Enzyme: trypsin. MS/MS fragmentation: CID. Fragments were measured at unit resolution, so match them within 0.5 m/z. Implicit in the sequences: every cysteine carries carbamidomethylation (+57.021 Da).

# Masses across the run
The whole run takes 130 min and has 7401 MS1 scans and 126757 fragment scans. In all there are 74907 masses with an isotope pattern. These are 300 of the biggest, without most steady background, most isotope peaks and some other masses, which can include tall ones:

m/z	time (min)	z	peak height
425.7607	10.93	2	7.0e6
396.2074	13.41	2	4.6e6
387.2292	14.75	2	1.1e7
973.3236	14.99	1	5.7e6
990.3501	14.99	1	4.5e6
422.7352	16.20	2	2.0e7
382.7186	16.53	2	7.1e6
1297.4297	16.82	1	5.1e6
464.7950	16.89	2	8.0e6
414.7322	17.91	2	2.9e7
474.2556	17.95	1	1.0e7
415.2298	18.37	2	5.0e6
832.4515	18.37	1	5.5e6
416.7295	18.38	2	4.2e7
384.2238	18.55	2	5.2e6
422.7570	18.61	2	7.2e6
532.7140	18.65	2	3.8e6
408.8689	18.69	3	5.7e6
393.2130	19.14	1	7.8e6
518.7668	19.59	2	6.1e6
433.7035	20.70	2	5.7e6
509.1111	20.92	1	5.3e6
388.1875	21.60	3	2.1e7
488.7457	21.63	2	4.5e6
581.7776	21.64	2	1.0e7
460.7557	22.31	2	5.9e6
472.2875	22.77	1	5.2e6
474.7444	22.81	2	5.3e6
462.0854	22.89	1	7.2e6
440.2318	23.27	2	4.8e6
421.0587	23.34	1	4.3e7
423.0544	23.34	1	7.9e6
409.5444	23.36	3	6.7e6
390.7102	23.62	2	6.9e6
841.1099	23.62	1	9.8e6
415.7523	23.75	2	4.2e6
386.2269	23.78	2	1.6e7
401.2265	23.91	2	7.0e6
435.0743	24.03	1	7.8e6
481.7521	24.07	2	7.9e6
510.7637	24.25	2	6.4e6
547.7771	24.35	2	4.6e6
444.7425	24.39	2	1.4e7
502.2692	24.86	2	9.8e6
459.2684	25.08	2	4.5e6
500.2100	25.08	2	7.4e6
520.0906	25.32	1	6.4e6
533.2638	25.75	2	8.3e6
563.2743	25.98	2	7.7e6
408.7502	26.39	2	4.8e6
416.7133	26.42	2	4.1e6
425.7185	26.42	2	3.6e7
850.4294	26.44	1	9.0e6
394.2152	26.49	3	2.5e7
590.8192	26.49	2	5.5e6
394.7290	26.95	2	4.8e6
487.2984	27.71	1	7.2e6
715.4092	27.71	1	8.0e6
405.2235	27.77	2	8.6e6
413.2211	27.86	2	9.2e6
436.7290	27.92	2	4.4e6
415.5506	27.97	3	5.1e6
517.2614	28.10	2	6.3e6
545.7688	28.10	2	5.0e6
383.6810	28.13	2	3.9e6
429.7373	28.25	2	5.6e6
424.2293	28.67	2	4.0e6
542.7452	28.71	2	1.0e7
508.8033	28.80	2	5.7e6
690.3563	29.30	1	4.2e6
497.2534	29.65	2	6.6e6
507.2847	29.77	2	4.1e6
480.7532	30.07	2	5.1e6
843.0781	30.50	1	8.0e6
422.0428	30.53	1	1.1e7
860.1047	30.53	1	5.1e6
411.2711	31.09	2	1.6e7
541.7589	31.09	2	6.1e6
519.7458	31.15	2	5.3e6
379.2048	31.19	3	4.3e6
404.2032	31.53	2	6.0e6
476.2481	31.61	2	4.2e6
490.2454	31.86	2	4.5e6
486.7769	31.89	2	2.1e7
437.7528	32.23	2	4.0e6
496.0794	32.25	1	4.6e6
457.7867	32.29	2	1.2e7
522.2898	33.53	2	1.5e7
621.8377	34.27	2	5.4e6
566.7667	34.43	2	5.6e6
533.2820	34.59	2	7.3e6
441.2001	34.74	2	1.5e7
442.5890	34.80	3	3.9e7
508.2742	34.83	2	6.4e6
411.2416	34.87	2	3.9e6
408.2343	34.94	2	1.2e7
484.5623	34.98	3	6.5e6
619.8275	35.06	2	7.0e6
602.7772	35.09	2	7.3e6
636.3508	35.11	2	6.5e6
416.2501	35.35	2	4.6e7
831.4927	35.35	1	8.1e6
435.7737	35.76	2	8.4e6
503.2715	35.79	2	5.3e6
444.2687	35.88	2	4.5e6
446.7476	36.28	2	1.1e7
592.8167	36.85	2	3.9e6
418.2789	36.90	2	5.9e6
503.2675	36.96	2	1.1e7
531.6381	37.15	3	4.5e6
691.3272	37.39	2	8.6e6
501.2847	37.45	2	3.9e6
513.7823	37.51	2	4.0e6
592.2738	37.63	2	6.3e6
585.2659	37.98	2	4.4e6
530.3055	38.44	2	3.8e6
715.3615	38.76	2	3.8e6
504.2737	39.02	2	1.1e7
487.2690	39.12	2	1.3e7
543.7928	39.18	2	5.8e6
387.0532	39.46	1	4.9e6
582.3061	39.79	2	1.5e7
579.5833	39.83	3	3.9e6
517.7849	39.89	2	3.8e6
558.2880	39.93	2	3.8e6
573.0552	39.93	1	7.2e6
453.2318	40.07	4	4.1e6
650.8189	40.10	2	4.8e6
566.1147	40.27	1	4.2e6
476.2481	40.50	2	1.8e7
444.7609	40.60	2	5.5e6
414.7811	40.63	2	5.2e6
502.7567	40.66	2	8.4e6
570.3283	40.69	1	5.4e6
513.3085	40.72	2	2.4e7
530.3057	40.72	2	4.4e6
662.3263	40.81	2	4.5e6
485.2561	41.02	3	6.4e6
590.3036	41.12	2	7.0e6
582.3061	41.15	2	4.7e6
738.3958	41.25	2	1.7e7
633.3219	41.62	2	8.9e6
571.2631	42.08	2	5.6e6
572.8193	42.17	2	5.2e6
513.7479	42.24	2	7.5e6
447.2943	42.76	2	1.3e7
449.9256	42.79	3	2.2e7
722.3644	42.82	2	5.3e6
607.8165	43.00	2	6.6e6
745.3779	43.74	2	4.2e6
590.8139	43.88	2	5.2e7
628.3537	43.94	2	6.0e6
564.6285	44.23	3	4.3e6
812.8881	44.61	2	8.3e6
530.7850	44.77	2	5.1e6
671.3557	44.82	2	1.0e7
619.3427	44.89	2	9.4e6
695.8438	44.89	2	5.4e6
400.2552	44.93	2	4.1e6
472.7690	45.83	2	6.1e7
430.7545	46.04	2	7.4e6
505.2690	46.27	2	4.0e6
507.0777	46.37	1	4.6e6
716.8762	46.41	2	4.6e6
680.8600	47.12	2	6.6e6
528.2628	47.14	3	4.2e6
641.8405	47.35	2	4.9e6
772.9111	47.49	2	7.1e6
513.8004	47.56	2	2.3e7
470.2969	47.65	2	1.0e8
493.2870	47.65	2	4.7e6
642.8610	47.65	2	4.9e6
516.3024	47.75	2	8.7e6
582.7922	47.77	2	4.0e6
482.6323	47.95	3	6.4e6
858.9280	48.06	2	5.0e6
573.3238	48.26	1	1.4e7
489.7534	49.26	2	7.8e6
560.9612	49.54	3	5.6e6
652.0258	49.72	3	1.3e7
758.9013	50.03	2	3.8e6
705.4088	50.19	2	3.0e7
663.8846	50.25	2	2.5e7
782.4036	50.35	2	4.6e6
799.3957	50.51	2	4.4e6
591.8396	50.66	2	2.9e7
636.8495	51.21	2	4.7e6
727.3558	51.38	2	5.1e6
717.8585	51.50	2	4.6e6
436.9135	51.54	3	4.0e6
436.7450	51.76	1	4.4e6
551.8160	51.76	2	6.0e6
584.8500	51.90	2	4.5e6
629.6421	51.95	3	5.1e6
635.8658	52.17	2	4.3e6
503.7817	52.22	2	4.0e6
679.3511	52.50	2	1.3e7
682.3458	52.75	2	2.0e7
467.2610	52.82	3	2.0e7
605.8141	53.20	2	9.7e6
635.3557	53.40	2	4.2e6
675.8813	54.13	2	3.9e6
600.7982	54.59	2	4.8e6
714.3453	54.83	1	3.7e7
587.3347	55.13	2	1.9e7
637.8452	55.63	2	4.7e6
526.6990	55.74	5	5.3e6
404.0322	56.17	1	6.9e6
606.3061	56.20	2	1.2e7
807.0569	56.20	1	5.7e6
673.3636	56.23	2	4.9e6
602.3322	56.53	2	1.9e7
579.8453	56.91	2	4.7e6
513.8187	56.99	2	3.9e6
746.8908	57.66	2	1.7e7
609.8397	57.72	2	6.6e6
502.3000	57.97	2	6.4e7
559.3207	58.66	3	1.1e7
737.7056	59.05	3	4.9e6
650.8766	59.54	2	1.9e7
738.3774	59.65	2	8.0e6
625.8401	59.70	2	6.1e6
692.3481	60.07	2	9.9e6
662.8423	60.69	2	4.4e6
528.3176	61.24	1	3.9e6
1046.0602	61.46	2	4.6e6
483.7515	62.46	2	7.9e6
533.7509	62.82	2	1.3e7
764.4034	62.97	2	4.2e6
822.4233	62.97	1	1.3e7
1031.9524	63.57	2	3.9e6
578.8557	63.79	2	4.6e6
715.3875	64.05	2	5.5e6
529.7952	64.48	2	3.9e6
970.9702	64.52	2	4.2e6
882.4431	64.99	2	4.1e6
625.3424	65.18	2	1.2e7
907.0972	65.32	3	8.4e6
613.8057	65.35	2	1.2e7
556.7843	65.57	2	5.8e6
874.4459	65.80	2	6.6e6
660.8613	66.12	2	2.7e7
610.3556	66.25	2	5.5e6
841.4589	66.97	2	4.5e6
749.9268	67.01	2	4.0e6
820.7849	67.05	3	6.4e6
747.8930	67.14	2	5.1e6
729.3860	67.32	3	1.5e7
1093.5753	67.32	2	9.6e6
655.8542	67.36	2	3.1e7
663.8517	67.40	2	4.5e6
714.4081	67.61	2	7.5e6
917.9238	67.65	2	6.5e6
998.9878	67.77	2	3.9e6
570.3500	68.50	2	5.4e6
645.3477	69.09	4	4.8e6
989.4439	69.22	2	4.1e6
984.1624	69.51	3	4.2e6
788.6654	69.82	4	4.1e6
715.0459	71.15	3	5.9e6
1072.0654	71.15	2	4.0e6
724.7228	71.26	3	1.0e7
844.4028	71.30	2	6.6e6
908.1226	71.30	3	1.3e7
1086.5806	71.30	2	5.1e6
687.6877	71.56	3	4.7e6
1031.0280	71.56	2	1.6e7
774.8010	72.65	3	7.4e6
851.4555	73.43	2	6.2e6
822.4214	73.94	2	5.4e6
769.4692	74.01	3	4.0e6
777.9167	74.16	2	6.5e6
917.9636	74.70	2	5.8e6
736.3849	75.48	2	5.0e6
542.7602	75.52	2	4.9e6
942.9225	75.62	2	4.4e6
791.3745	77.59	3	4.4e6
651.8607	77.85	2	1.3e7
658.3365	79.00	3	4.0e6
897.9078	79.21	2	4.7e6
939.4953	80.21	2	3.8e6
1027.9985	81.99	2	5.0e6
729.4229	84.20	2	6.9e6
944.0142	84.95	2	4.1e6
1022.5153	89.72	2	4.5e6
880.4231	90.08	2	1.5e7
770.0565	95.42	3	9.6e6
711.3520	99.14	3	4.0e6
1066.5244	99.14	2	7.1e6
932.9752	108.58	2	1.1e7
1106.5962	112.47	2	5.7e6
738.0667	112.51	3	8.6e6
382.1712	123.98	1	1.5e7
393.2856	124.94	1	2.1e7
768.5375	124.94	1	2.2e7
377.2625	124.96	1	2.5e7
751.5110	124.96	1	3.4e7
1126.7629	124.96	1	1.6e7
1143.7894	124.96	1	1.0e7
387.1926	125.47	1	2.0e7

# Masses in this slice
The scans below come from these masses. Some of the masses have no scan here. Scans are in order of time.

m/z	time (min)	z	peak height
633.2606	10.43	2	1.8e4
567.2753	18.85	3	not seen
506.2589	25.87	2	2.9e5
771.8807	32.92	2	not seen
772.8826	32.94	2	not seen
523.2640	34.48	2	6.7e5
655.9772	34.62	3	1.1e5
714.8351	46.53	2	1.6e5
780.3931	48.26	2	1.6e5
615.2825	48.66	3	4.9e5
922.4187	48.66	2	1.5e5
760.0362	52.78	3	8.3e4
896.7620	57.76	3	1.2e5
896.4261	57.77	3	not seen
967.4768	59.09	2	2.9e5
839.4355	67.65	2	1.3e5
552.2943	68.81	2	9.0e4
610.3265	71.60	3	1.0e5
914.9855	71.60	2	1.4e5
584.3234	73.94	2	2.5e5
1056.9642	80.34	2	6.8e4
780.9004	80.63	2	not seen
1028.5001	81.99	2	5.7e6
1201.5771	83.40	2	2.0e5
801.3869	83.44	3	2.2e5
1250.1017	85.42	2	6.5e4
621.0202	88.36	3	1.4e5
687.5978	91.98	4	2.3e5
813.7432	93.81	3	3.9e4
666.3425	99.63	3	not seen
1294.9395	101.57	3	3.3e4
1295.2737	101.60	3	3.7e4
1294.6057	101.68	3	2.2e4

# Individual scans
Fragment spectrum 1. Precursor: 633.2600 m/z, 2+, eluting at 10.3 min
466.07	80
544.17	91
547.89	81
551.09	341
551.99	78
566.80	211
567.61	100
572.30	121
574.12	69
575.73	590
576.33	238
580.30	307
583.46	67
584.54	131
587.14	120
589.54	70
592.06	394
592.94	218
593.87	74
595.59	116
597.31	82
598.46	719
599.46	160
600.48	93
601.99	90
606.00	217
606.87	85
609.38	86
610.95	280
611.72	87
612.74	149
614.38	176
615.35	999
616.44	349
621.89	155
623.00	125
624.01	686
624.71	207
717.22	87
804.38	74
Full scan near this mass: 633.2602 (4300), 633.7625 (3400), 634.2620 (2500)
Annotation: 466.07 is y3 +YQR, 580.30 is y4 +N, 717.22 is y5 +H, 804.38 is y6 +S, 575.73 is y10²⁺, 624.01 is prec-H2O²⁺
Match: DGSSDSHNYQR (0.80)

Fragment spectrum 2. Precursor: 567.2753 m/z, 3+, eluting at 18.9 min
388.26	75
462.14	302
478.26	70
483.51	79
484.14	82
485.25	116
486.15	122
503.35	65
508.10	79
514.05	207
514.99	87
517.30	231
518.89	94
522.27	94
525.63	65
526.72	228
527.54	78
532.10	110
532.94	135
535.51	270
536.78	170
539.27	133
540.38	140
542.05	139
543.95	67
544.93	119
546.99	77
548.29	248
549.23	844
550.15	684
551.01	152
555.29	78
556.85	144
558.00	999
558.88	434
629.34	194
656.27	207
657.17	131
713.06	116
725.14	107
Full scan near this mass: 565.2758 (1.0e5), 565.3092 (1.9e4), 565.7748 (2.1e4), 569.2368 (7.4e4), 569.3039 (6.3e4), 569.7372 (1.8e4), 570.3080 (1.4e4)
Annotation: 629.34 is y6, 656.27 is y12²⁺, 725.14 is y13²⁺ +H, 388.26 is b3 +SYH, 485.25 is b4 +P, 713.06 is b13²⁺, 532.10 is y5 or y14-H2O³⁺
Match: SYHPDVNKEPGAEQK at M+1 (0.98)

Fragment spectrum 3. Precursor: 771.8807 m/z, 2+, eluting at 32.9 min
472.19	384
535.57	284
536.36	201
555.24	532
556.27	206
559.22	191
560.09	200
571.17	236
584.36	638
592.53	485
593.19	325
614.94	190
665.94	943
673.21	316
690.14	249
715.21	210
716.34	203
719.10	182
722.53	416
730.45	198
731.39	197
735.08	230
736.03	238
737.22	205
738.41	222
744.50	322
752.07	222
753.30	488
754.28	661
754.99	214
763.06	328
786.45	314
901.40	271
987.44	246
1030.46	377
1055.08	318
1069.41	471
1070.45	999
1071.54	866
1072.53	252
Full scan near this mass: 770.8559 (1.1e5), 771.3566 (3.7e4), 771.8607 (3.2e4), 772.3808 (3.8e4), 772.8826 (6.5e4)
Annotation: 472.19 is y4, 559.22 is y5 +S, 673.21 is y6 +N, 786.45 is y7 +L, 901.40 is y8 +D, 1030.46 is y9 +E, 584.36 is y10²⁺ +H, 665.94 is y11²⁺ +Y, 722.53 is y12²⁺ +L, 763.06 is prec-H2O²⁺
Match: VLYHEDLNSPEAR (0.99)

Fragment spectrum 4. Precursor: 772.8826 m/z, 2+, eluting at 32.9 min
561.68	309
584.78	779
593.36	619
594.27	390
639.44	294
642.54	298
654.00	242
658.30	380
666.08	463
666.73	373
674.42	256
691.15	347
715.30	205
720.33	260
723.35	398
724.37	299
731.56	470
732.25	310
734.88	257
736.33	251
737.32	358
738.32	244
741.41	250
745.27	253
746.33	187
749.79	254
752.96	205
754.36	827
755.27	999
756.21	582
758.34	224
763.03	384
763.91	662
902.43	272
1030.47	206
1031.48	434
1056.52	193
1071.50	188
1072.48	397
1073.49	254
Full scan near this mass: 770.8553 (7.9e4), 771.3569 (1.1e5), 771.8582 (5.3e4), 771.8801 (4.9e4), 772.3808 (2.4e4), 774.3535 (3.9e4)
Annotation: 1030.47 is y9, 666.08 is y11²⁺ +YH, 642.54 is b5, 1071.50 is b9, 763.03 is prec-H2O²⁺
Match: VLYHEDLNSPEAR at M+2 (0.30); else VLYHEDLN(deam)SPEAR at M+1 (0.15)
Either deamidation, or the instrument picked a heavier isotope.

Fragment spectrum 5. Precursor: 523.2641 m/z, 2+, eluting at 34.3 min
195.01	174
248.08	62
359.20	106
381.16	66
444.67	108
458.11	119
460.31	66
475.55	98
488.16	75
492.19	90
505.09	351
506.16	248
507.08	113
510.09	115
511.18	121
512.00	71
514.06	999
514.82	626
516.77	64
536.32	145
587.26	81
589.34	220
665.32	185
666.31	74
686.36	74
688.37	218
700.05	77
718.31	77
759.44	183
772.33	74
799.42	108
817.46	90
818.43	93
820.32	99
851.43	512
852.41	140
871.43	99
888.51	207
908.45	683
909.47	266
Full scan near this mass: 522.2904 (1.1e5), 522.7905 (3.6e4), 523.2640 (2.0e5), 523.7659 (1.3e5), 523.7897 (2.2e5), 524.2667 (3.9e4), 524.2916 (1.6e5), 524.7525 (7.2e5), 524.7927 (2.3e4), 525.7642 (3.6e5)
Annotation: 536.32 is y4, 665.32 is y5 +E, 851.43 is y6 +W, 908.45 is y7 +G, 195.01 is b2 +HG, 381.16 is b3 +W, 510.09 is b4 +E, 772.33 is b6 +YV, 871.43 is b7 +V, 492.19 is b4-H2O, 514.06 is prec-H2O²⁺, 666.31 is y5+i, 852.41 is y6+i, 909.47 is y7+i
Match: HGWEYVVR (0.99)

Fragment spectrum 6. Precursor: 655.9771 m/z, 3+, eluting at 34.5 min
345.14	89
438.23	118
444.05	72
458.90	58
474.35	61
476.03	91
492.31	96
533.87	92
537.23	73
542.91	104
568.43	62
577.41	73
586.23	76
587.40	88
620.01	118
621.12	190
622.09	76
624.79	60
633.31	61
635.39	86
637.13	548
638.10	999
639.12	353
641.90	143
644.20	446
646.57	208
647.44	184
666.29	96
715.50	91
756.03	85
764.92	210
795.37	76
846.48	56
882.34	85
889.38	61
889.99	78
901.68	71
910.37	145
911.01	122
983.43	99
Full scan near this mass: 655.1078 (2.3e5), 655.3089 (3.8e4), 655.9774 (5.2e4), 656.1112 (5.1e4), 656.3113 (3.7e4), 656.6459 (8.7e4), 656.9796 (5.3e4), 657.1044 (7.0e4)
Annotation: 438.23 is y3 +YQK, 537.23 is y4 +V, 666.29 is y5 +E, 795.37 is y6 +E, 882.34 is y7 +S, 889.38 is y16²⁺, 542.91 is b11²⁺, 586.23 is b12²⁺ +S, 715.50 is b14²⁺ +EE, 764.92 is b15²⁺ +V, 846.48 is b16²⁺ +Y, 910.37 is b17²⁺ +Q, 533.87 is b11-H2O²⁺, 577.41 is b12-H2O²⁺, 641.90 is b13-H2O²⁺, 756.03 is b15-H2O²⁺, 492.31 is b10²⁺ or y8²⁺, 983.43 is y8 or b10
Match: STPAHSSPAFTSEEVYQK (0.99)

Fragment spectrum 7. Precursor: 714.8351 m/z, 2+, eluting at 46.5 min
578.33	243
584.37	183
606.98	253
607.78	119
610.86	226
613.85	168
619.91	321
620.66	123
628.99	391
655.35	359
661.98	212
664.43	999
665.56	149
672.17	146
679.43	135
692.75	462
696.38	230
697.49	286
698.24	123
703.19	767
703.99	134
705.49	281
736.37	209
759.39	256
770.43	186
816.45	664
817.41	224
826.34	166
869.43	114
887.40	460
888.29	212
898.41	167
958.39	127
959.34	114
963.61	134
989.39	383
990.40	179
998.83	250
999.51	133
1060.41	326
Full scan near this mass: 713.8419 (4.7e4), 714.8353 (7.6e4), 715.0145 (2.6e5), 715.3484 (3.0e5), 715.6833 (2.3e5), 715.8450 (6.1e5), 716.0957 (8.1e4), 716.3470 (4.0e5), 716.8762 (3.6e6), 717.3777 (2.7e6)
Annotation: 826.34 is y7, 989.39 is y8 +Y, 1060.41 is y9 +A, 990.40 is y8+i
Match: VGLVAYNYDDDGK (0.90)

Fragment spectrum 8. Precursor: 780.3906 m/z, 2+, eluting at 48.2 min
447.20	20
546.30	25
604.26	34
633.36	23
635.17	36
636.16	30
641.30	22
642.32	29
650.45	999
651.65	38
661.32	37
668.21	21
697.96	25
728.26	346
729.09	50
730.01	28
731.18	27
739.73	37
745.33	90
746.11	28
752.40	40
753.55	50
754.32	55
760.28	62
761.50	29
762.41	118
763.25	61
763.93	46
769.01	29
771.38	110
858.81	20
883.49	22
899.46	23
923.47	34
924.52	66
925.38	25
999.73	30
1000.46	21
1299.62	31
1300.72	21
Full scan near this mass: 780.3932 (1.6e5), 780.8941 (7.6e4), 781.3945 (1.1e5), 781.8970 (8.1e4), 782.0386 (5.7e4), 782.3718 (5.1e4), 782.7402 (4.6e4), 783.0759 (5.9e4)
Annotation: 447.20 is y4, 546.30 is y5 +V, 661.32 is y6 +D, 760.28 is y7 +V, 1299.62 is y14, 650.45 is y14²⁺, 899.46 is b10, 1000.46 is y10-NH3, 771.38 is prec-H2O²⁺, 1300.72 is y14+i
Match: FLPGGAGEAVDVTGNR (0.90)

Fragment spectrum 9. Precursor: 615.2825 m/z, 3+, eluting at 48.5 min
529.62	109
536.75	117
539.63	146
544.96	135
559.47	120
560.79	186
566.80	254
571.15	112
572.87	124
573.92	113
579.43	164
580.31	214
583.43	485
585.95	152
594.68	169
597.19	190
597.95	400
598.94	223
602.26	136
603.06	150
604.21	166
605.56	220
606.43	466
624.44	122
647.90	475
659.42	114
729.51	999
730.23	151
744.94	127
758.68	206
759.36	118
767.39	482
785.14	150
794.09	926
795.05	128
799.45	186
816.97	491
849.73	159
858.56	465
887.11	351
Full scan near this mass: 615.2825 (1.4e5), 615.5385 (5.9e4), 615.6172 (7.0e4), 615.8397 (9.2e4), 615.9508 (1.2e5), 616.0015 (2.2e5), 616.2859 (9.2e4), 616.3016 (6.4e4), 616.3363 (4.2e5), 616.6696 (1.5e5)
Annotation: 583.43 is y10²⁺, 647.90 is y11²⁺ +E, 729.51 is y12²⁺ +Y, 794.09 is y13²⁺ +E, 858.56 is y14²⁺ +E, 887.11 is y15²⁺ +G
Match: AGEEYESGRELDDFVK (0.99)

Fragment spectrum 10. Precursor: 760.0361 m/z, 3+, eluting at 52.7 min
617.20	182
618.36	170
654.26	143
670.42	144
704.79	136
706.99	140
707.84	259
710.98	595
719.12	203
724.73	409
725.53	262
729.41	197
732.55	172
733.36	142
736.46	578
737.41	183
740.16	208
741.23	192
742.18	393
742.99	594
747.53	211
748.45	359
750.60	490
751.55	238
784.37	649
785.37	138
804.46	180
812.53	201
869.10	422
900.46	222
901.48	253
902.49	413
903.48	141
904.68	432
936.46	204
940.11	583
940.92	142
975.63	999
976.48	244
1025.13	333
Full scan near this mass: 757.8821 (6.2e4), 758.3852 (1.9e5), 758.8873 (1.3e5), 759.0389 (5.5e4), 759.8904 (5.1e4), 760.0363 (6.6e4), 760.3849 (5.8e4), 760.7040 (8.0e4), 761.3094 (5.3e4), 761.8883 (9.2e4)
Annotation: 654.26 is y11²⁺, 704.79 is y12²⁺ +T, 748.45 is y13²⁺ +S, 812.53 is y14²⁺ +Q, 869.10 is y15²⁺ +L, 904.68 is y16²⁺ +A, 940.11 is y17²⁺ +A, 975.63 is y18²⁺ +A, 1025.13 is y19²⁺ +V
Match: TGAVAAALQSTDDDPVDPHLER (0.90)

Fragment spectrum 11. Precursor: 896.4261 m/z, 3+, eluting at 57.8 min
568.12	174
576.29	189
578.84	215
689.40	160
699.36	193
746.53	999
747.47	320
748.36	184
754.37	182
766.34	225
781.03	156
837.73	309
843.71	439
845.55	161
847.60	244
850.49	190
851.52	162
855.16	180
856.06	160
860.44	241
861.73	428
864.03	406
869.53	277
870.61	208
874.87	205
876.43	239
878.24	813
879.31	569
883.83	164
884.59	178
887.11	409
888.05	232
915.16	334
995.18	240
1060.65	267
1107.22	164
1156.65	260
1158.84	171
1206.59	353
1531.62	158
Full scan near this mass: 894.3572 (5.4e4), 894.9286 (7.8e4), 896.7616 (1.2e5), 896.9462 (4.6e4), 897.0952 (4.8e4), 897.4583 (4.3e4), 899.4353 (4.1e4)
Annotation: 576.29 is y5, 689.40 is y6 +L, 746.53 is y7 +G, 1156.65 is y11, 578.84 is y11²⁺, 843.71 is y16²⁺, 887.11 is y17²⁺ +S, 995.18 is y19²⁺ +SE, 1060.65 is y20²⁺ +M, 1158.84 is y22²⁺ +PV, 568.12 is b5, 699.36 is b6 +M, 1531.62 is b14, 766.34 is b14²⁺, 915.16 is b17²⁺ +PEA, 1107.22 is b21²⁺, 747.47 is y7+i
Match: IEEPVMSESANEQSPEAIGLTEAQK (0.90)

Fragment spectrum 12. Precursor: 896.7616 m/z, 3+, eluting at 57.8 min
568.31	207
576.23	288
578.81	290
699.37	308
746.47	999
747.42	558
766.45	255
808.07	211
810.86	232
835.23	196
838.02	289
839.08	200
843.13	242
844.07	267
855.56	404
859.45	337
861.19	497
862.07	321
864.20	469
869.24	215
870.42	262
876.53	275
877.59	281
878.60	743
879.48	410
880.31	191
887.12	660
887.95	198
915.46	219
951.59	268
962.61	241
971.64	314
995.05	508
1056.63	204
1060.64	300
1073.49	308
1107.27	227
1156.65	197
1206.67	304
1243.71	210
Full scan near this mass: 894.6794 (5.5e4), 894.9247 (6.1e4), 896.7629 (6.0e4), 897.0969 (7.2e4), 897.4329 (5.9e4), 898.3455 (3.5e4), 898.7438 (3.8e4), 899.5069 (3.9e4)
Annotation: 576.23 is y5, 746.47 is y7 +GL, 859.45 is y8 +I, 1156.65 is y11 +PEA, 578.81 is y11²⁺, 1243.71 is y12 +S, 808.07 is y15²⁺ +NEQ, 887.12 is y17²⁺ +SA, 951.59 is y18²⁺ +E, 995.05 is y19²⁺ +S, 1060.64 is y20²⁺ +M, 568.31 is b5, 699.37 is b6 +M, 915.46 is b8 +SE, 1073.49 is b10 +SA, 766.45 is b14²⁺, 971.64 is b18²⁺, 1056.63 is b20²⁺ +GL, 1107.27 is b21²⁺ +T, 870.42 is b16-H2O²⁺, 962.61 is b18-H2O²⁺, 747.42 is y7+i
Match: IEEPVMSESANEQSPEAIGLTEAQK at M+1 (0.90)

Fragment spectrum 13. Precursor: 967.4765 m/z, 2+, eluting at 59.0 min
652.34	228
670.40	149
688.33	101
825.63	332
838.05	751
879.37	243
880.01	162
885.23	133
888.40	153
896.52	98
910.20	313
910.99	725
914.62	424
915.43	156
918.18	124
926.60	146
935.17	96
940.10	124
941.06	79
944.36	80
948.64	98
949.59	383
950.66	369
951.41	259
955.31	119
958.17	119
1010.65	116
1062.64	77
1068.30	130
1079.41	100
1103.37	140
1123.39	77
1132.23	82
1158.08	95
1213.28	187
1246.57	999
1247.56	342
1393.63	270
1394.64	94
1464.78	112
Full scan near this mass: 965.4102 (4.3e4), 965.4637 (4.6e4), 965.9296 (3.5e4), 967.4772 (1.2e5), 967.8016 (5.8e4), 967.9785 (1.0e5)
Annotation: 1246.57 is y14, 1393.63 is y15 +F, 1464.78 is y16 +A, 838.05 is y18²⁺ +PI, 888.40 is y19²⁺ +T, 688.33 is b7, 670.40 is b7-H2O, 1247.56 is y14+i, 1394.64 is y15+i
Match: ASTPIAFPATDLAADSGSGGK (0.85)

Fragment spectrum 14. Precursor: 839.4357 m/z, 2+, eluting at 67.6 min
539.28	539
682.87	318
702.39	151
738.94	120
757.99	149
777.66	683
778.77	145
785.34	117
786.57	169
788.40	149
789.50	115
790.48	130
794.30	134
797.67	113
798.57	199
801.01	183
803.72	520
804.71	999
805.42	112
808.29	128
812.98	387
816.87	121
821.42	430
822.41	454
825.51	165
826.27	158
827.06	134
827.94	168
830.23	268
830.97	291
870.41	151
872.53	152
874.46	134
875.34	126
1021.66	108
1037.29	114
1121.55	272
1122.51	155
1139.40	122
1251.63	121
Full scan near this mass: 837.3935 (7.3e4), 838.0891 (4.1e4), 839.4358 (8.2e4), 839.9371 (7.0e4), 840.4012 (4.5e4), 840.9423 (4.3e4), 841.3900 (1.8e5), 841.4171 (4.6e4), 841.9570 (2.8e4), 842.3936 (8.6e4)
Annotation: 539.28 is y5, 702.39 is y6 +Y, 803.72 is y7 +T, 874.46 is y8 +A, 1021.66 is y9 +F, 1251.63 is y11 +ET, 1139.40 is b10, 785.34 is y7-H2O, 1121.55 is b10-H2O, 830.23 is prec-H2O²⁺
Match: PMVVETFATYPPLGR (0.99)

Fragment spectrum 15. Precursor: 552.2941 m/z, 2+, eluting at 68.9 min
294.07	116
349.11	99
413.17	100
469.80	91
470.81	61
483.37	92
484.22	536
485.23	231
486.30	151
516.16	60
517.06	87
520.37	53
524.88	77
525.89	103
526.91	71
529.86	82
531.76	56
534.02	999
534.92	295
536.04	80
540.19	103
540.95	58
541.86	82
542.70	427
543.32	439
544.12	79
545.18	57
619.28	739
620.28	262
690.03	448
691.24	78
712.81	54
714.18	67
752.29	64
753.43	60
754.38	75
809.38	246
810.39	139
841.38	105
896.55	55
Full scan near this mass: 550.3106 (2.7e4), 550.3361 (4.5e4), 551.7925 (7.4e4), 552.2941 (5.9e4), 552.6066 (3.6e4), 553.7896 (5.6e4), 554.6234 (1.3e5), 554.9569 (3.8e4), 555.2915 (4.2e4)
Annotation: 294.07 is y3 +SST, 619.28 is y6 +PEV, 413.17 is b3 +LWL, 484.22 is b4 +A, 809.38 is b7 +PEV, 896.55 is b8 +S, 542.70 is prec-H2O²⁺, 485.23 is b4+i, 620.28 is y6+i, 810.39 is b7+i
Match: LWLAPEVSST at M+1 (0.50)

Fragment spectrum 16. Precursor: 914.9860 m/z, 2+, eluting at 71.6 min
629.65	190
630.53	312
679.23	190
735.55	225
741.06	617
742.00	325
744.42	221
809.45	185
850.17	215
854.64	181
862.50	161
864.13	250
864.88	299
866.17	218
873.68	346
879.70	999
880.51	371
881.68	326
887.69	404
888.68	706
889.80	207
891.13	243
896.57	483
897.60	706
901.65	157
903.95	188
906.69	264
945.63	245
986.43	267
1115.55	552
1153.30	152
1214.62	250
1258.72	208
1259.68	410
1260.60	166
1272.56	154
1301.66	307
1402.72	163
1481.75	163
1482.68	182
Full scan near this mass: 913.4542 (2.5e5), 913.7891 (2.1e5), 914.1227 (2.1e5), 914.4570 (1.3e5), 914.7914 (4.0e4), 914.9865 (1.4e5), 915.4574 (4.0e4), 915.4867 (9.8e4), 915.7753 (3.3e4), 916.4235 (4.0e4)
Annotation: 744.42 is y6, 986.43 is y8 +EI, 1115.55 is y9 +E, 1214.62 is y10 +V, 1301.66 is y11 +S, 1402.72 is y12 +T
Match: LNQATSVEEIDELIVR (0.90)

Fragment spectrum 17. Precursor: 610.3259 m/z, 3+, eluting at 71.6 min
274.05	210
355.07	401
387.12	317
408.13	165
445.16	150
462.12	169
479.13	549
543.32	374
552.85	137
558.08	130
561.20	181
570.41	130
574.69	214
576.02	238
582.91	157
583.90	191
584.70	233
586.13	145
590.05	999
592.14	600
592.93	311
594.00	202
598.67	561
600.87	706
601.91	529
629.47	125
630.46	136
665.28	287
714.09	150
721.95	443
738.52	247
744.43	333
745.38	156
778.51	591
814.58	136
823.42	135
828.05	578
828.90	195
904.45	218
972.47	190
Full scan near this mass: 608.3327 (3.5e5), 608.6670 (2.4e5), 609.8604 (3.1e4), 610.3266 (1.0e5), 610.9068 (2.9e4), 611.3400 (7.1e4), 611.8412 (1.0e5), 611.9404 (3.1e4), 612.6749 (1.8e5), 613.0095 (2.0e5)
Annotation: 274.05 is y2 +VR, 387.12 is y3 +I, 629.47 is y5 +EL, 744.43 is y6 +D, 558.08 is y9²⁺ +EEI, 972.47 is b9, 543.32 is b10²⁺ +I, 600.87 is b11²⁺ +D, 665.28 is b12²⁺ +E, 721.95 is b13²⁺ +L, 778.51 is b14²⁺ +I, 828.05 is b15²⁺ +V, 745.38 is y6+i
Match: LNQATSVEEIDELIVR (0.90)

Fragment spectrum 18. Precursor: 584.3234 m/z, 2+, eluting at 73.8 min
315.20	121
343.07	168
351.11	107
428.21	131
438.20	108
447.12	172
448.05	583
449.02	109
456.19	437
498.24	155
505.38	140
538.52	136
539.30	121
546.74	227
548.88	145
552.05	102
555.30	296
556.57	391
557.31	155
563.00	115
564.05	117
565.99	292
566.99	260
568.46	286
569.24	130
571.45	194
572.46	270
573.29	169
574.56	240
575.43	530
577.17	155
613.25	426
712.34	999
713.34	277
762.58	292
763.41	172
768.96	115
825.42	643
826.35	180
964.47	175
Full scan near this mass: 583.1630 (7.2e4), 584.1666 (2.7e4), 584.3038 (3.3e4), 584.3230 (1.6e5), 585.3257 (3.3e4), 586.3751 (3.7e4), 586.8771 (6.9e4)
Annotation: 351.11 is y3 +FGK, 498.24 is y4 +F, 613.25 is y5 +D, 712.34 is y6 +V, 825.42 is y7 +L, 505.38 is y9²⁺ +AL, 548.88 is y10²⁺ +S, 343.07 is b4, 456.19 is b5 +L, 555.30 is b6 +V, 964.47 is b9 +DFF, 438.20 is b5-H2O, 315.20 is a4, 428.21 is a5, 575.43 is prec-H2O²⁺, 713.34 is y6+i, 826.35 is y7+i
Match: ASALLVDFFGK (0.99)

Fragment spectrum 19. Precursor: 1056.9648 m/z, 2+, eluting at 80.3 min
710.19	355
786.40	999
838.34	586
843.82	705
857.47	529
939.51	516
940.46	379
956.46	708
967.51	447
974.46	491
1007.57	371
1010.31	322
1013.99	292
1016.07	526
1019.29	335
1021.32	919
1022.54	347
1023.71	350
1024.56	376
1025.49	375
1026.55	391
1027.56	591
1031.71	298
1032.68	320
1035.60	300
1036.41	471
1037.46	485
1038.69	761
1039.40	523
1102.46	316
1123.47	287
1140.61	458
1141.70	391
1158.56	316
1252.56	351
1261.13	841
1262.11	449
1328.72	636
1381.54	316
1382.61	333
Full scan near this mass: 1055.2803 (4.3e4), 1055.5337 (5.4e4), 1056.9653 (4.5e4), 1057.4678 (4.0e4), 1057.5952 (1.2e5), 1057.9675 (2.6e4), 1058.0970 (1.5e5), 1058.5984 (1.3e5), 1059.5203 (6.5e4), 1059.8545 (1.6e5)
Annotation: 710.19 is y6, 838.34 is y8 +GA, 967.51 is y9 +E, 1123.47 is y11 +GV, 1252.56 is y12 +E, 1381.54 is y13 +E, 1382.61 is y13+i
Match: FNLEDIEEGVEGAGFDDEK (0.90)

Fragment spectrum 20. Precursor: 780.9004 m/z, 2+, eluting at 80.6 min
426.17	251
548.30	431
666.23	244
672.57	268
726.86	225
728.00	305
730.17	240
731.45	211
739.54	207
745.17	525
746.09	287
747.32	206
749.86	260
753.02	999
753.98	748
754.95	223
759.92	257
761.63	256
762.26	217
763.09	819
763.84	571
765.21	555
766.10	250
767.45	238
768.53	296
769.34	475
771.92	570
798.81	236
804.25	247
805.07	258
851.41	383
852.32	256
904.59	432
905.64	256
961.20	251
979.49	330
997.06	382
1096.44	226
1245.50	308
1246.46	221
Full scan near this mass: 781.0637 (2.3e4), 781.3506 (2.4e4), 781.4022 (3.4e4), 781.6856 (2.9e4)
Annotation: 666.23 is y5, 765.21 is y6 +V, 979.49 is y8 +TI, 771.92 is prec-H2O²⁺, 766.10 is y6+i
Match: FASFETIVENIYK (0.90)

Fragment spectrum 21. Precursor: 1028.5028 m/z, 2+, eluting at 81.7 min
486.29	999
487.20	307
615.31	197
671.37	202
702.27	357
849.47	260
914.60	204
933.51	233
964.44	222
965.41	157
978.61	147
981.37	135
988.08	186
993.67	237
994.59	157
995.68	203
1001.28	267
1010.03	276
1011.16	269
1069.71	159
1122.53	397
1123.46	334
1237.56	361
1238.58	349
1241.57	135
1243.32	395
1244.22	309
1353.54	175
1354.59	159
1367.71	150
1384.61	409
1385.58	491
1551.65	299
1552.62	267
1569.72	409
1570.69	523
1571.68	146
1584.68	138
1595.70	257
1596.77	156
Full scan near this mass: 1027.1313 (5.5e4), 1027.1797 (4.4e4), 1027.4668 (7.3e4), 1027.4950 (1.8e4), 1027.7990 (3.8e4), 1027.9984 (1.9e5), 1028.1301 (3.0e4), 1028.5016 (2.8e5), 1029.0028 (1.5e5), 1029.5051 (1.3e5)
Annotation: 486.29 is y4, 615.31 is y5 +E, 702.27 is y6 +S, 849.47 is y7 +F, 964.44 is y8 +D, 1122.53 is y10 +GT, 1237.56 is y11 +D, 1384.61 is y12 +F, 1584.68 is y14 +SL, 978.61 is y17²⁺ +EIE, 671.37 is b6, 933.51 is b8 +FD, 1353.54 is b12, 1569.72 is b14 +SE, 1551.65 is b14-H2O, 487.20 is y4+i, 965.41 is y8+i, 1123.46 is y10+i, 1238.58 is y11+i, 1354.59 is b12+i, 1552.62 is b14-H2O+i
Match: VEIESLFDGTDFSEPLTR at M+1 (0.90)

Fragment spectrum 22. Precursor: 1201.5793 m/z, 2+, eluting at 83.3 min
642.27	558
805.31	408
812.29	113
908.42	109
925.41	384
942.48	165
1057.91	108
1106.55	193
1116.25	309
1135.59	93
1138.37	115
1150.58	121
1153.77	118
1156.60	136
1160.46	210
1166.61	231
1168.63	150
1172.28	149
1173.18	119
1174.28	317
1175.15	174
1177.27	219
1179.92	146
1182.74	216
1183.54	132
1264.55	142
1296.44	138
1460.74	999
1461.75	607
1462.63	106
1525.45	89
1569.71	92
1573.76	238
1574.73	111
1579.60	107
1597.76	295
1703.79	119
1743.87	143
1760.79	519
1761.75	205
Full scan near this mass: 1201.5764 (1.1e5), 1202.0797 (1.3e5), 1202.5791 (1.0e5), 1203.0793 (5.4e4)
Annotation: 642.27 is y5, 805.31 is y6 +Y, 1106.55 is y9 +STL, 1264.55 is y11 +SA, 1460.74 is y13 +PV, 1573.76 is y14 +L, 1116.25 is y19²⁺, 942.48 is b8, 1138.37 is b10 +PV, 1296.44 is b12 +SA, 1597.76 is b15 +STL, 1760.79 is b16 +Y, 1160.46 is y10-NH3, 812.29 is b7-NH3, 925.41 is b8-NH3, 1569.71 is a15, 1461.75 is y13+i, 1574.73 is y14+i, 1761.75 is b16+i
Match: GNPMWNELPVSASTLYPWDPK (0.90)

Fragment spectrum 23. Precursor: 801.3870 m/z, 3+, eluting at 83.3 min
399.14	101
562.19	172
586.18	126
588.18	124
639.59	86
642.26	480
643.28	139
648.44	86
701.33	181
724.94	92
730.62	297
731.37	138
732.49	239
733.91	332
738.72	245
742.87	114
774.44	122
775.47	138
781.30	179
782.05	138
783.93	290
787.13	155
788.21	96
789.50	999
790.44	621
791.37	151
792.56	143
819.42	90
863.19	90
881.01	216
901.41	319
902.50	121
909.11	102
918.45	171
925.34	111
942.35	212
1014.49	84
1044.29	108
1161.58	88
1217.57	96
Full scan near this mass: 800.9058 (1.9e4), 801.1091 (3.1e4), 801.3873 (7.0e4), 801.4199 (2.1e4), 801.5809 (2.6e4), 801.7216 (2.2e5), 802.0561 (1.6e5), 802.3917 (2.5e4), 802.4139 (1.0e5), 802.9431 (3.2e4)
Annotation: 642.26 is y5, 918.45 is y7 +LY, 909.11 is y16²⁺, 586.18 is b5, 942.35 is b8 +NEL, 742.87 is b14²⁺, 881.01 is b16²⁺ +LY, 901.41 is y7-NH3, 925.34 is b8-NH3, 733.91 is b14-H2O²⁺, 643.28 is y5+i, 902.50 is y7-NH3+i
Match: GNPMWNELPVSASTLYPWDPK (0.90)

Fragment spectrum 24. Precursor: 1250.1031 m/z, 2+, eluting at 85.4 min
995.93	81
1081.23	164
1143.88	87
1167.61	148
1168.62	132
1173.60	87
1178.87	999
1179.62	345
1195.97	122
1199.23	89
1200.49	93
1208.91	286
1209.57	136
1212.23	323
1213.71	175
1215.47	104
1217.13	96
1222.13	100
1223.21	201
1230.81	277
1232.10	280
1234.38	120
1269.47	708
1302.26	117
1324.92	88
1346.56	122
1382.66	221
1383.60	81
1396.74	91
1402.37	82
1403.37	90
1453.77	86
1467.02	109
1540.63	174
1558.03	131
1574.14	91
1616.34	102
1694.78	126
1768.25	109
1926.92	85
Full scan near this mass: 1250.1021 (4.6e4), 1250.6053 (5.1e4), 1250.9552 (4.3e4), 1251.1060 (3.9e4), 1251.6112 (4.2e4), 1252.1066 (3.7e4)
Annotation: 1269.47 is y11, 1382.66 is y12 +I, 1453.77 is y13 +A, 1540.63 is y14 +S, 1926.92 is y18, 1694.78 is b17, 1383.60 is y12+i
Match: ETTAAVSGLESAISTFELDEATEK (0.90)

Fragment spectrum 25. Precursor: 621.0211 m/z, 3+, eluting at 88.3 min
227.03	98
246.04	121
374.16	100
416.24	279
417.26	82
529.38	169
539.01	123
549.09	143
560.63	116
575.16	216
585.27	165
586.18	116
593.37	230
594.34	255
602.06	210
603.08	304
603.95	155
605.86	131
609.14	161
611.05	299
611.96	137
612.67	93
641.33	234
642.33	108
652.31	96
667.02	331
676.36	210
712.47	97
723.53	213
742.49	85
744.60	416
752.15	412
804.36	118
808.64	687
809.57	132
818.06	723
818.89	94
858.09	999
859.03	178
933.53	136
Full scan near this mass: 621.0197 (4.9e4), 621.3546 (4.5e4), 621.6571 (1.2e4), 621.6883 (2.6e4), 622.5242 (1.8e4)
Annotation: 246.04 is y2 +VK, 416.24 is y4 +GL, 529.38 is y5 +L, 676.36 is y6 +F, 804.36 is y7 +Q, 933.53 is y8 +E, 575.16 is y10²⁺ +SE, 611.05 is y11²⁺ +A, 744.60 is y14²⁺ +PGI, 818.06 is y15²⁺ +F, 374.16 is b3 +ILF, 641.33 is b6 +PGI, 712.47 is b7 +A, 593.37 is b11²⁺, 667.02 is b12²⁺ +F, 723.53 is b13²⁺ +L, 752.15 is b14²⁺ +G, 808.64 is b15²⁺ +L, 858.09 is b16²⁺ +V, 417.26 is y4+i, 642.33 is b6+i
Match: ILFPGIASEEQFLGLVK (0.99)

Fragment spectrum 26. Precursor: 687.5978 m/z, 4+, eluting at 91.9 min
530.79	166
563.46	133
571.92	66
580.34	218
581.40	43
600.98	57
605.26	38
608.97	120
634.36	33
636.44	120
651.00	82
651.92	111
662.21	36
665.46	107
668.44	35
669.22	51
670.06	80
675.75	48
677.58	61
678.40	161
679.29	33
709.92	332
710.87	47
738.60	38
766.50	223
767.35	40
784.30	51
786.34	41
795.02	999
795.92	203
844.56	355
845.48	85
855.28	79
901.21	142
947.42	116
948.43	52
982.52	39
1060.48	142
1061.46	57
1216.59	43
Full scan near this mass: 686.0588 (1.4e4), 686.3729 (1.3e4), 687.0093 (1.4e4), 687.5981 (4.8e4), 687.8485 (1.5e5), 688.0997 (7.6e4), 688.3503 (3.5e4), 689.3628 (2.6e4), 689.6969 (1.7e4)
Annotation: 571.92 is y10²⁺, 636.44 is y11²⁺ +E, 709.92 is y12²⁺ +F, 766.50 is y13²⁺ +L, 795.02 is y14²⁺ +G, 844.56 is y15²⁺ +V, 563.46 is y15³⁺, 901.21 is y16²⁺ +L, 982.52 is y17²⁺ +Y, 855.28 is y23³⁺, 784.30 is b8, 947.42 is b9 +Y, 1060.48 is b10 +L, 580.34 is b11²⁺ +V, 1216.59 is b12 +G, 608.97 is b12²⁺, 665.46 is b13²⁺ +L, 948.43 is b9+i, 1061.46 is b10+i
Match: ALQEAAEAYLVGLFEDTNLCAIHAK (0.90)

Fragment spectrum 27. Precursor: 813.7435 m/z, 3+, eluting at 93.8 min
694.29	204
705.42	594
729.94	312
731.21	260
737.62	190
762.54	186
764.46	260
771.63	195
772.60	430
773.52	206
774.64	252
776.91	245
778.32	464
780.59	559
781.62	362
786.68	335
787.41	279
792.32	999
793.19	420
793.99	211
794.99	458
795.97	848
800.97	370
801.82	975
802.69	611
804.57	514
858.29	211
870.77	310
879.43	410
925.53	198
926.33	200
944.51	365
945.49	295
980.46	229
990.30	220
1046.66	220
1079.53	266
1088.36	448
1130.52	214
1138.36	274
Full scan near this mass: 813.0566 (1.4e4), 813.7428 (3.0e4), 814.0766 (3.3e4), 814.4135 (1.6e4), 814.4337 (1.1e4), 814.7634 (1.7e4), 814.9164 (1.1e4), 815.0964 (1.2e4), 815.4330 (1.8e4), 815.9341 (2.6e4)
Annotation: 705.42 is y6, 792.32 is y7 +S, 879.43 is y8 +S, 980.46 is y9 +T, 804.57 is y16²⁺, 925.53 is y18²⁺ +EL, 944.51 is b8, 1130.52 is b10 +DA, 694.29 is b13²⁺ +SLG, 729.94 is b14²⁺ +A, 780.59 is b15²⁺ +T, 771.63 is b15-H2O²⁺, 793.19 is y7+i
Match: SQLLFELLDASLGATSSPDCSVK at M+1 (0.90)

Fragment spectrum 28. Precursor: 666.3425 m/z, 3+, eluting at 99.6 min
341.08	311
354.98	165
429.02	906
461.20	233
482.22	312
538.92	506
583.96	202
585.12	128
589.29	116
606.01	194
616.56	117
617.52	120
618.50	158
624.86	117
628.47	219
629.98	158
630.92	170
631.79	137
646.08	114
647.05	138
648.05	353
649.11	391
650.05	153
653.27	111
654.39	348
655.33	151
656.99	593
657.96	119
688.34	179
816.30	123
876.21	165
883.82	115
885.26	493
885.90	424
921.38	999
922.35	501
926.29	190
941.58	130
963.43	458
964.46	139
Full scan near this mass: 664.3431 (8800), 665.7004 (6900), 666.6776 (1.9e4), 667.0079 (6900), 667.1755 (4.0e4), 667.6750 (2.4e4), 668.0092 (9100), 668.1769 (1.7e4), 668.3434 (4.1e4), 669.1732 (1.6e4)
Annotation: 921.38 is y8, 461.20 is y8²⁺, 885.26 is y15²⁺, 589.29 is b5, 688.34 is b6 +V, 816.30 is b7 +Q, 963.43 is b8 +F, 482.22 is b8²⁺, 538.92 is b9²⁺ +L, 926.29 is b16²⁺, 922.35 is y8+i, 964.46 is b8+i
Match: NLFDVVQFLPDWGVGYK (0.99)

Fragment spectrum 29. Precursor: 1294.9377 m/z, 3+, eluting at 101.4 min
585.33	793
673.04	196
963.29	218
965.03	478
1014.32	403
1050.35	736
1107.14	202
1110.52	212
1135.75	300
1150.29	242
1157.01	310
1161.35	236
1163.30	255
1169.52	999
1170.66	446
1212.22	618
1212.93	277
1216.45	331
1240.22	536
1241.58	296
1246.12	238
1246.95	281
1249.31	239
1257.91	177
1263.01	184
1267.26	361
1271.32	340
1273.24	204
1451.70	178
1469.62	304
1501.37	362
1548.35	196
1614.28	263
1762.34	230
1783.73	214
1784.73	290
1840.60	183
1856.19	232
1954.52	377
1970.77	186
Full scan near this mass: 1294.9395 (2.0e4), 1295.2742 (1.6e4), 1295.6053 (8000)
Annotation: 1169.52 is y15, 965.03 is y22²⁺, 1014.32 is y23²⁺ +V, 1050.35 is y24²⁺ +A, 1163.30 is y26²⁺ +LL, 1263.01 is y28²⁺ +EA, 1783.73 is b16, 1157.01 is b21²⁺, 1469.62 is b28²⁺, 585.33 is y15²⁺ or y6-NH3, 1170.66 is y15+i, 1784.73 is b16+i
Match: LDLDELDDSEVLEALLAVDDEEEAAPGAGGGGGGGAEAVR at M+1 (0.60)

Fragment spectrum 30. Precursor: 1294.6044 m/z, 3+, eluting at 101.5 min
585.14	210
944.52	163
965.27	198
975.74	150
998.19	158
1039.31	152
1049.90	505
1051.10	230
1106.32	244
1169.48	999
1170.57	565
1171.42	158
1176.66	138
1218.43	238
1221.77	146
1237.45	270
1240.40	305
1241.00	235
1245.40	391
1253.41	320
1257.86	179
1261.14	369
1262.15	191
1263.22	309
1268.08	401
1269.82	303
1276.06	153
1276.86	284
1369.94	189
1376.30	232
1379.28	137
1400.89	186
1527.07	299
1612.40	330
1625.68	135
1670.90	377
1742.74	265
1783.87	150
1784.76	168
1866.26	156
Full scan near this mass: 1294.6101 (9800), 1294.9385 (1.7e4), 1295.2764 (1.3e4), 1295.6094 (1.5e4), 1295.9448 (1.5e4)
Annotation: 944.52 is y12, 1169.48 is y15 +PGA, 1240.40 is y16 +A, 965.27 is y22²⁺, 1049.90 is y24²⁺ +AV, 1106.32 is y25²⁺ +L, 1263.22 is y28²⁺ +EAL, 1670.90 is b15, 1783.87 is b16 +L, 1221.77 is b22²⁺, 1527.07 is b30²⁺, 1612.40 is b33²⁺ +GGG, 585.14 is y15²⁺ or y6-NH3, 1170.57 is y15+i, 1784.76 is b16+i
Match: LDLDELDDSEVLEALLAVDDEEEAAPGAGGGGGGGAEAVR (0.60)

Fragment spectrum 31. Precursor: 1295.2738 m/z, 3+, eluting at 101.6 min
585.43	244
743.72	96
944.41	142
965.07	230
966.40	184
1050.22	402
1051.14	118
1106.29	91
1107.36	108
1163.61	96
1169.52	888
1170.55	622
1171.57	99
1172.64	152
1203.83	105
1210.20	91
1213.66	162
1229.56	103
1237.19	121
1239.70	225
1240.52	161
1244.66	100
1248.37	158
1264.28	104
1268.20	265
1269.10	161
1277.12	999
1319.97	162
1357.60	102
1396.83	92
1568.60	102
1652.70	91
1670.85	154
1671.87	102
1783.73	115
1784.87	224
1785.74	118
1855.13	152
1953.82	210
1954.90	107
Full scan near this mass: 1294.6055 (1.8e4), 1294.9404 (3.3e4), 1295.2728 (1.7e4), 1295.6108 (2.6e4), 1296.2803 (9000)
Annotation: 944.41 is y12, 1169.52 is y15 +PGA, 965.07 is y22²⁺, 1050.22 is y24²⁺ +AV, 1106.29 is y25²⁺ +L, 1319.97 is y29²⁺, 1244.66 is b11, 1357.60 is b12 +L, 1670.85 is b15 +EAL, 1783.73 is b16 +L, 1953.82 is b18 +AV, 1652.70 is b15-H2O, 1277.12 is b23-H2O²⁺, 1396.83 is b26-H2O²⁺, 1170.55 is y15+i, 1671.87 is b15+i, 1954.90 is b18+i
Match: LDLDELDDSEVLEALLAVDDEEEAAPGAGGGGGGGAEAVR at M+2 (0.60)

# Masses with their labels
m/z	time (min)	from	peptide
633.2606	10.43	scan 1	DGSSDSHNYQR (uncertain)
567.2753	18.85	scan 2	SYHPDVNKEPGAEQK at M+1
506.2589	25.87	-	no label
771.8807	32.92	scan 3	VLYHEDLNSPEAR
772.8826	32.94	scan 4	VLYHEDLNSPEAR at M+2 (only a guess)
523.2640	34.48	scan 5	HGWEYVVR
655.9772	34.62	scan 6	STPAHSSPAFTSEEVYQK
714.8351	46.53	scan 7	VGLVAYNYDDDGK
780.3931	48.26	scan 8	FLPGGAGEAVDVTGNR
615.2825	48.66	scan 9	AGEEYESGRELDDFVK
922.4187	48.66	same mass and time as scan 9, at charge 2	AGEEYESGRELDDFVK
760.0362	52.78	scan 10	TGAVAAALQSTDDDPVDPHLER
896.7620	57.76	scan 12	IEEPVMSESANEQSPEAIGLTEAQK at M+1
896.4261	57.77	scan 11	IEEPVMSESANEQSPEAIGLTEAQK
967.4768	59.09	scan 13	ASTPIAFPATDLAADSGSGGK
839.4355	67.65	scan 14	PMVVETFATYPPLGR
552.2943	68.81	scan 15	LWLAPEVSST at M+1 (uncertain)
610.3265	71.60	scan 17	LNQATSVEEIDELIVR
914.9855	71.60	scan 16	LNQATSVEEIDELIVR
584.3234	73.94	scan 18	ASALLVDFFGK
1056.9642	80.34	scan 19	FNLEDIEEGVEGAGFDDEK
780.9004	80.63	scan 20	FASFETIVENIYK
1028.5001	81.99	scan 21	VEIESLFDGTDFSEPLTR at M+1
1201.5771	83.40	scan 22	GNPMWNELPVSASTLYPWDPK
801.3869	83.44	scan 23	GNPMWNELPVSASTLYPWDPK
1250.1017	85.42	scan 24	ETTAAVSGLESAISTFELDEATEK
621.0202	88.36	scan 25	ILFPGIASEEQFLGLVK
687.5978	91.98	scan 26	ALQEAAEAYLVGLFEDTNLCAIHAK
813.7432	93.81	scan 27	SQLLFELLDASLGATSSPDCSVK at M+1
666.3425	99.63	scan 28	NLFDVVQFLPDWGVGYK
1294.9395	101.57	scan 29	LDLDELDDSEVLEALLAVDDEEEAAPGAGGGGGGGAEAVR at M+1 (uncertain)
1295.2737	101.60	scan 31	LDLDELDDSEVLEALLAVDDEEEAAPGAGGGGGGGAEAVR at M+2 (uncertain)
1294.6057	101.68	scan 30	LDLDELDDSEVLEALLAVDDEEEAAPGAGGGGGGGAEAVR (uncertain)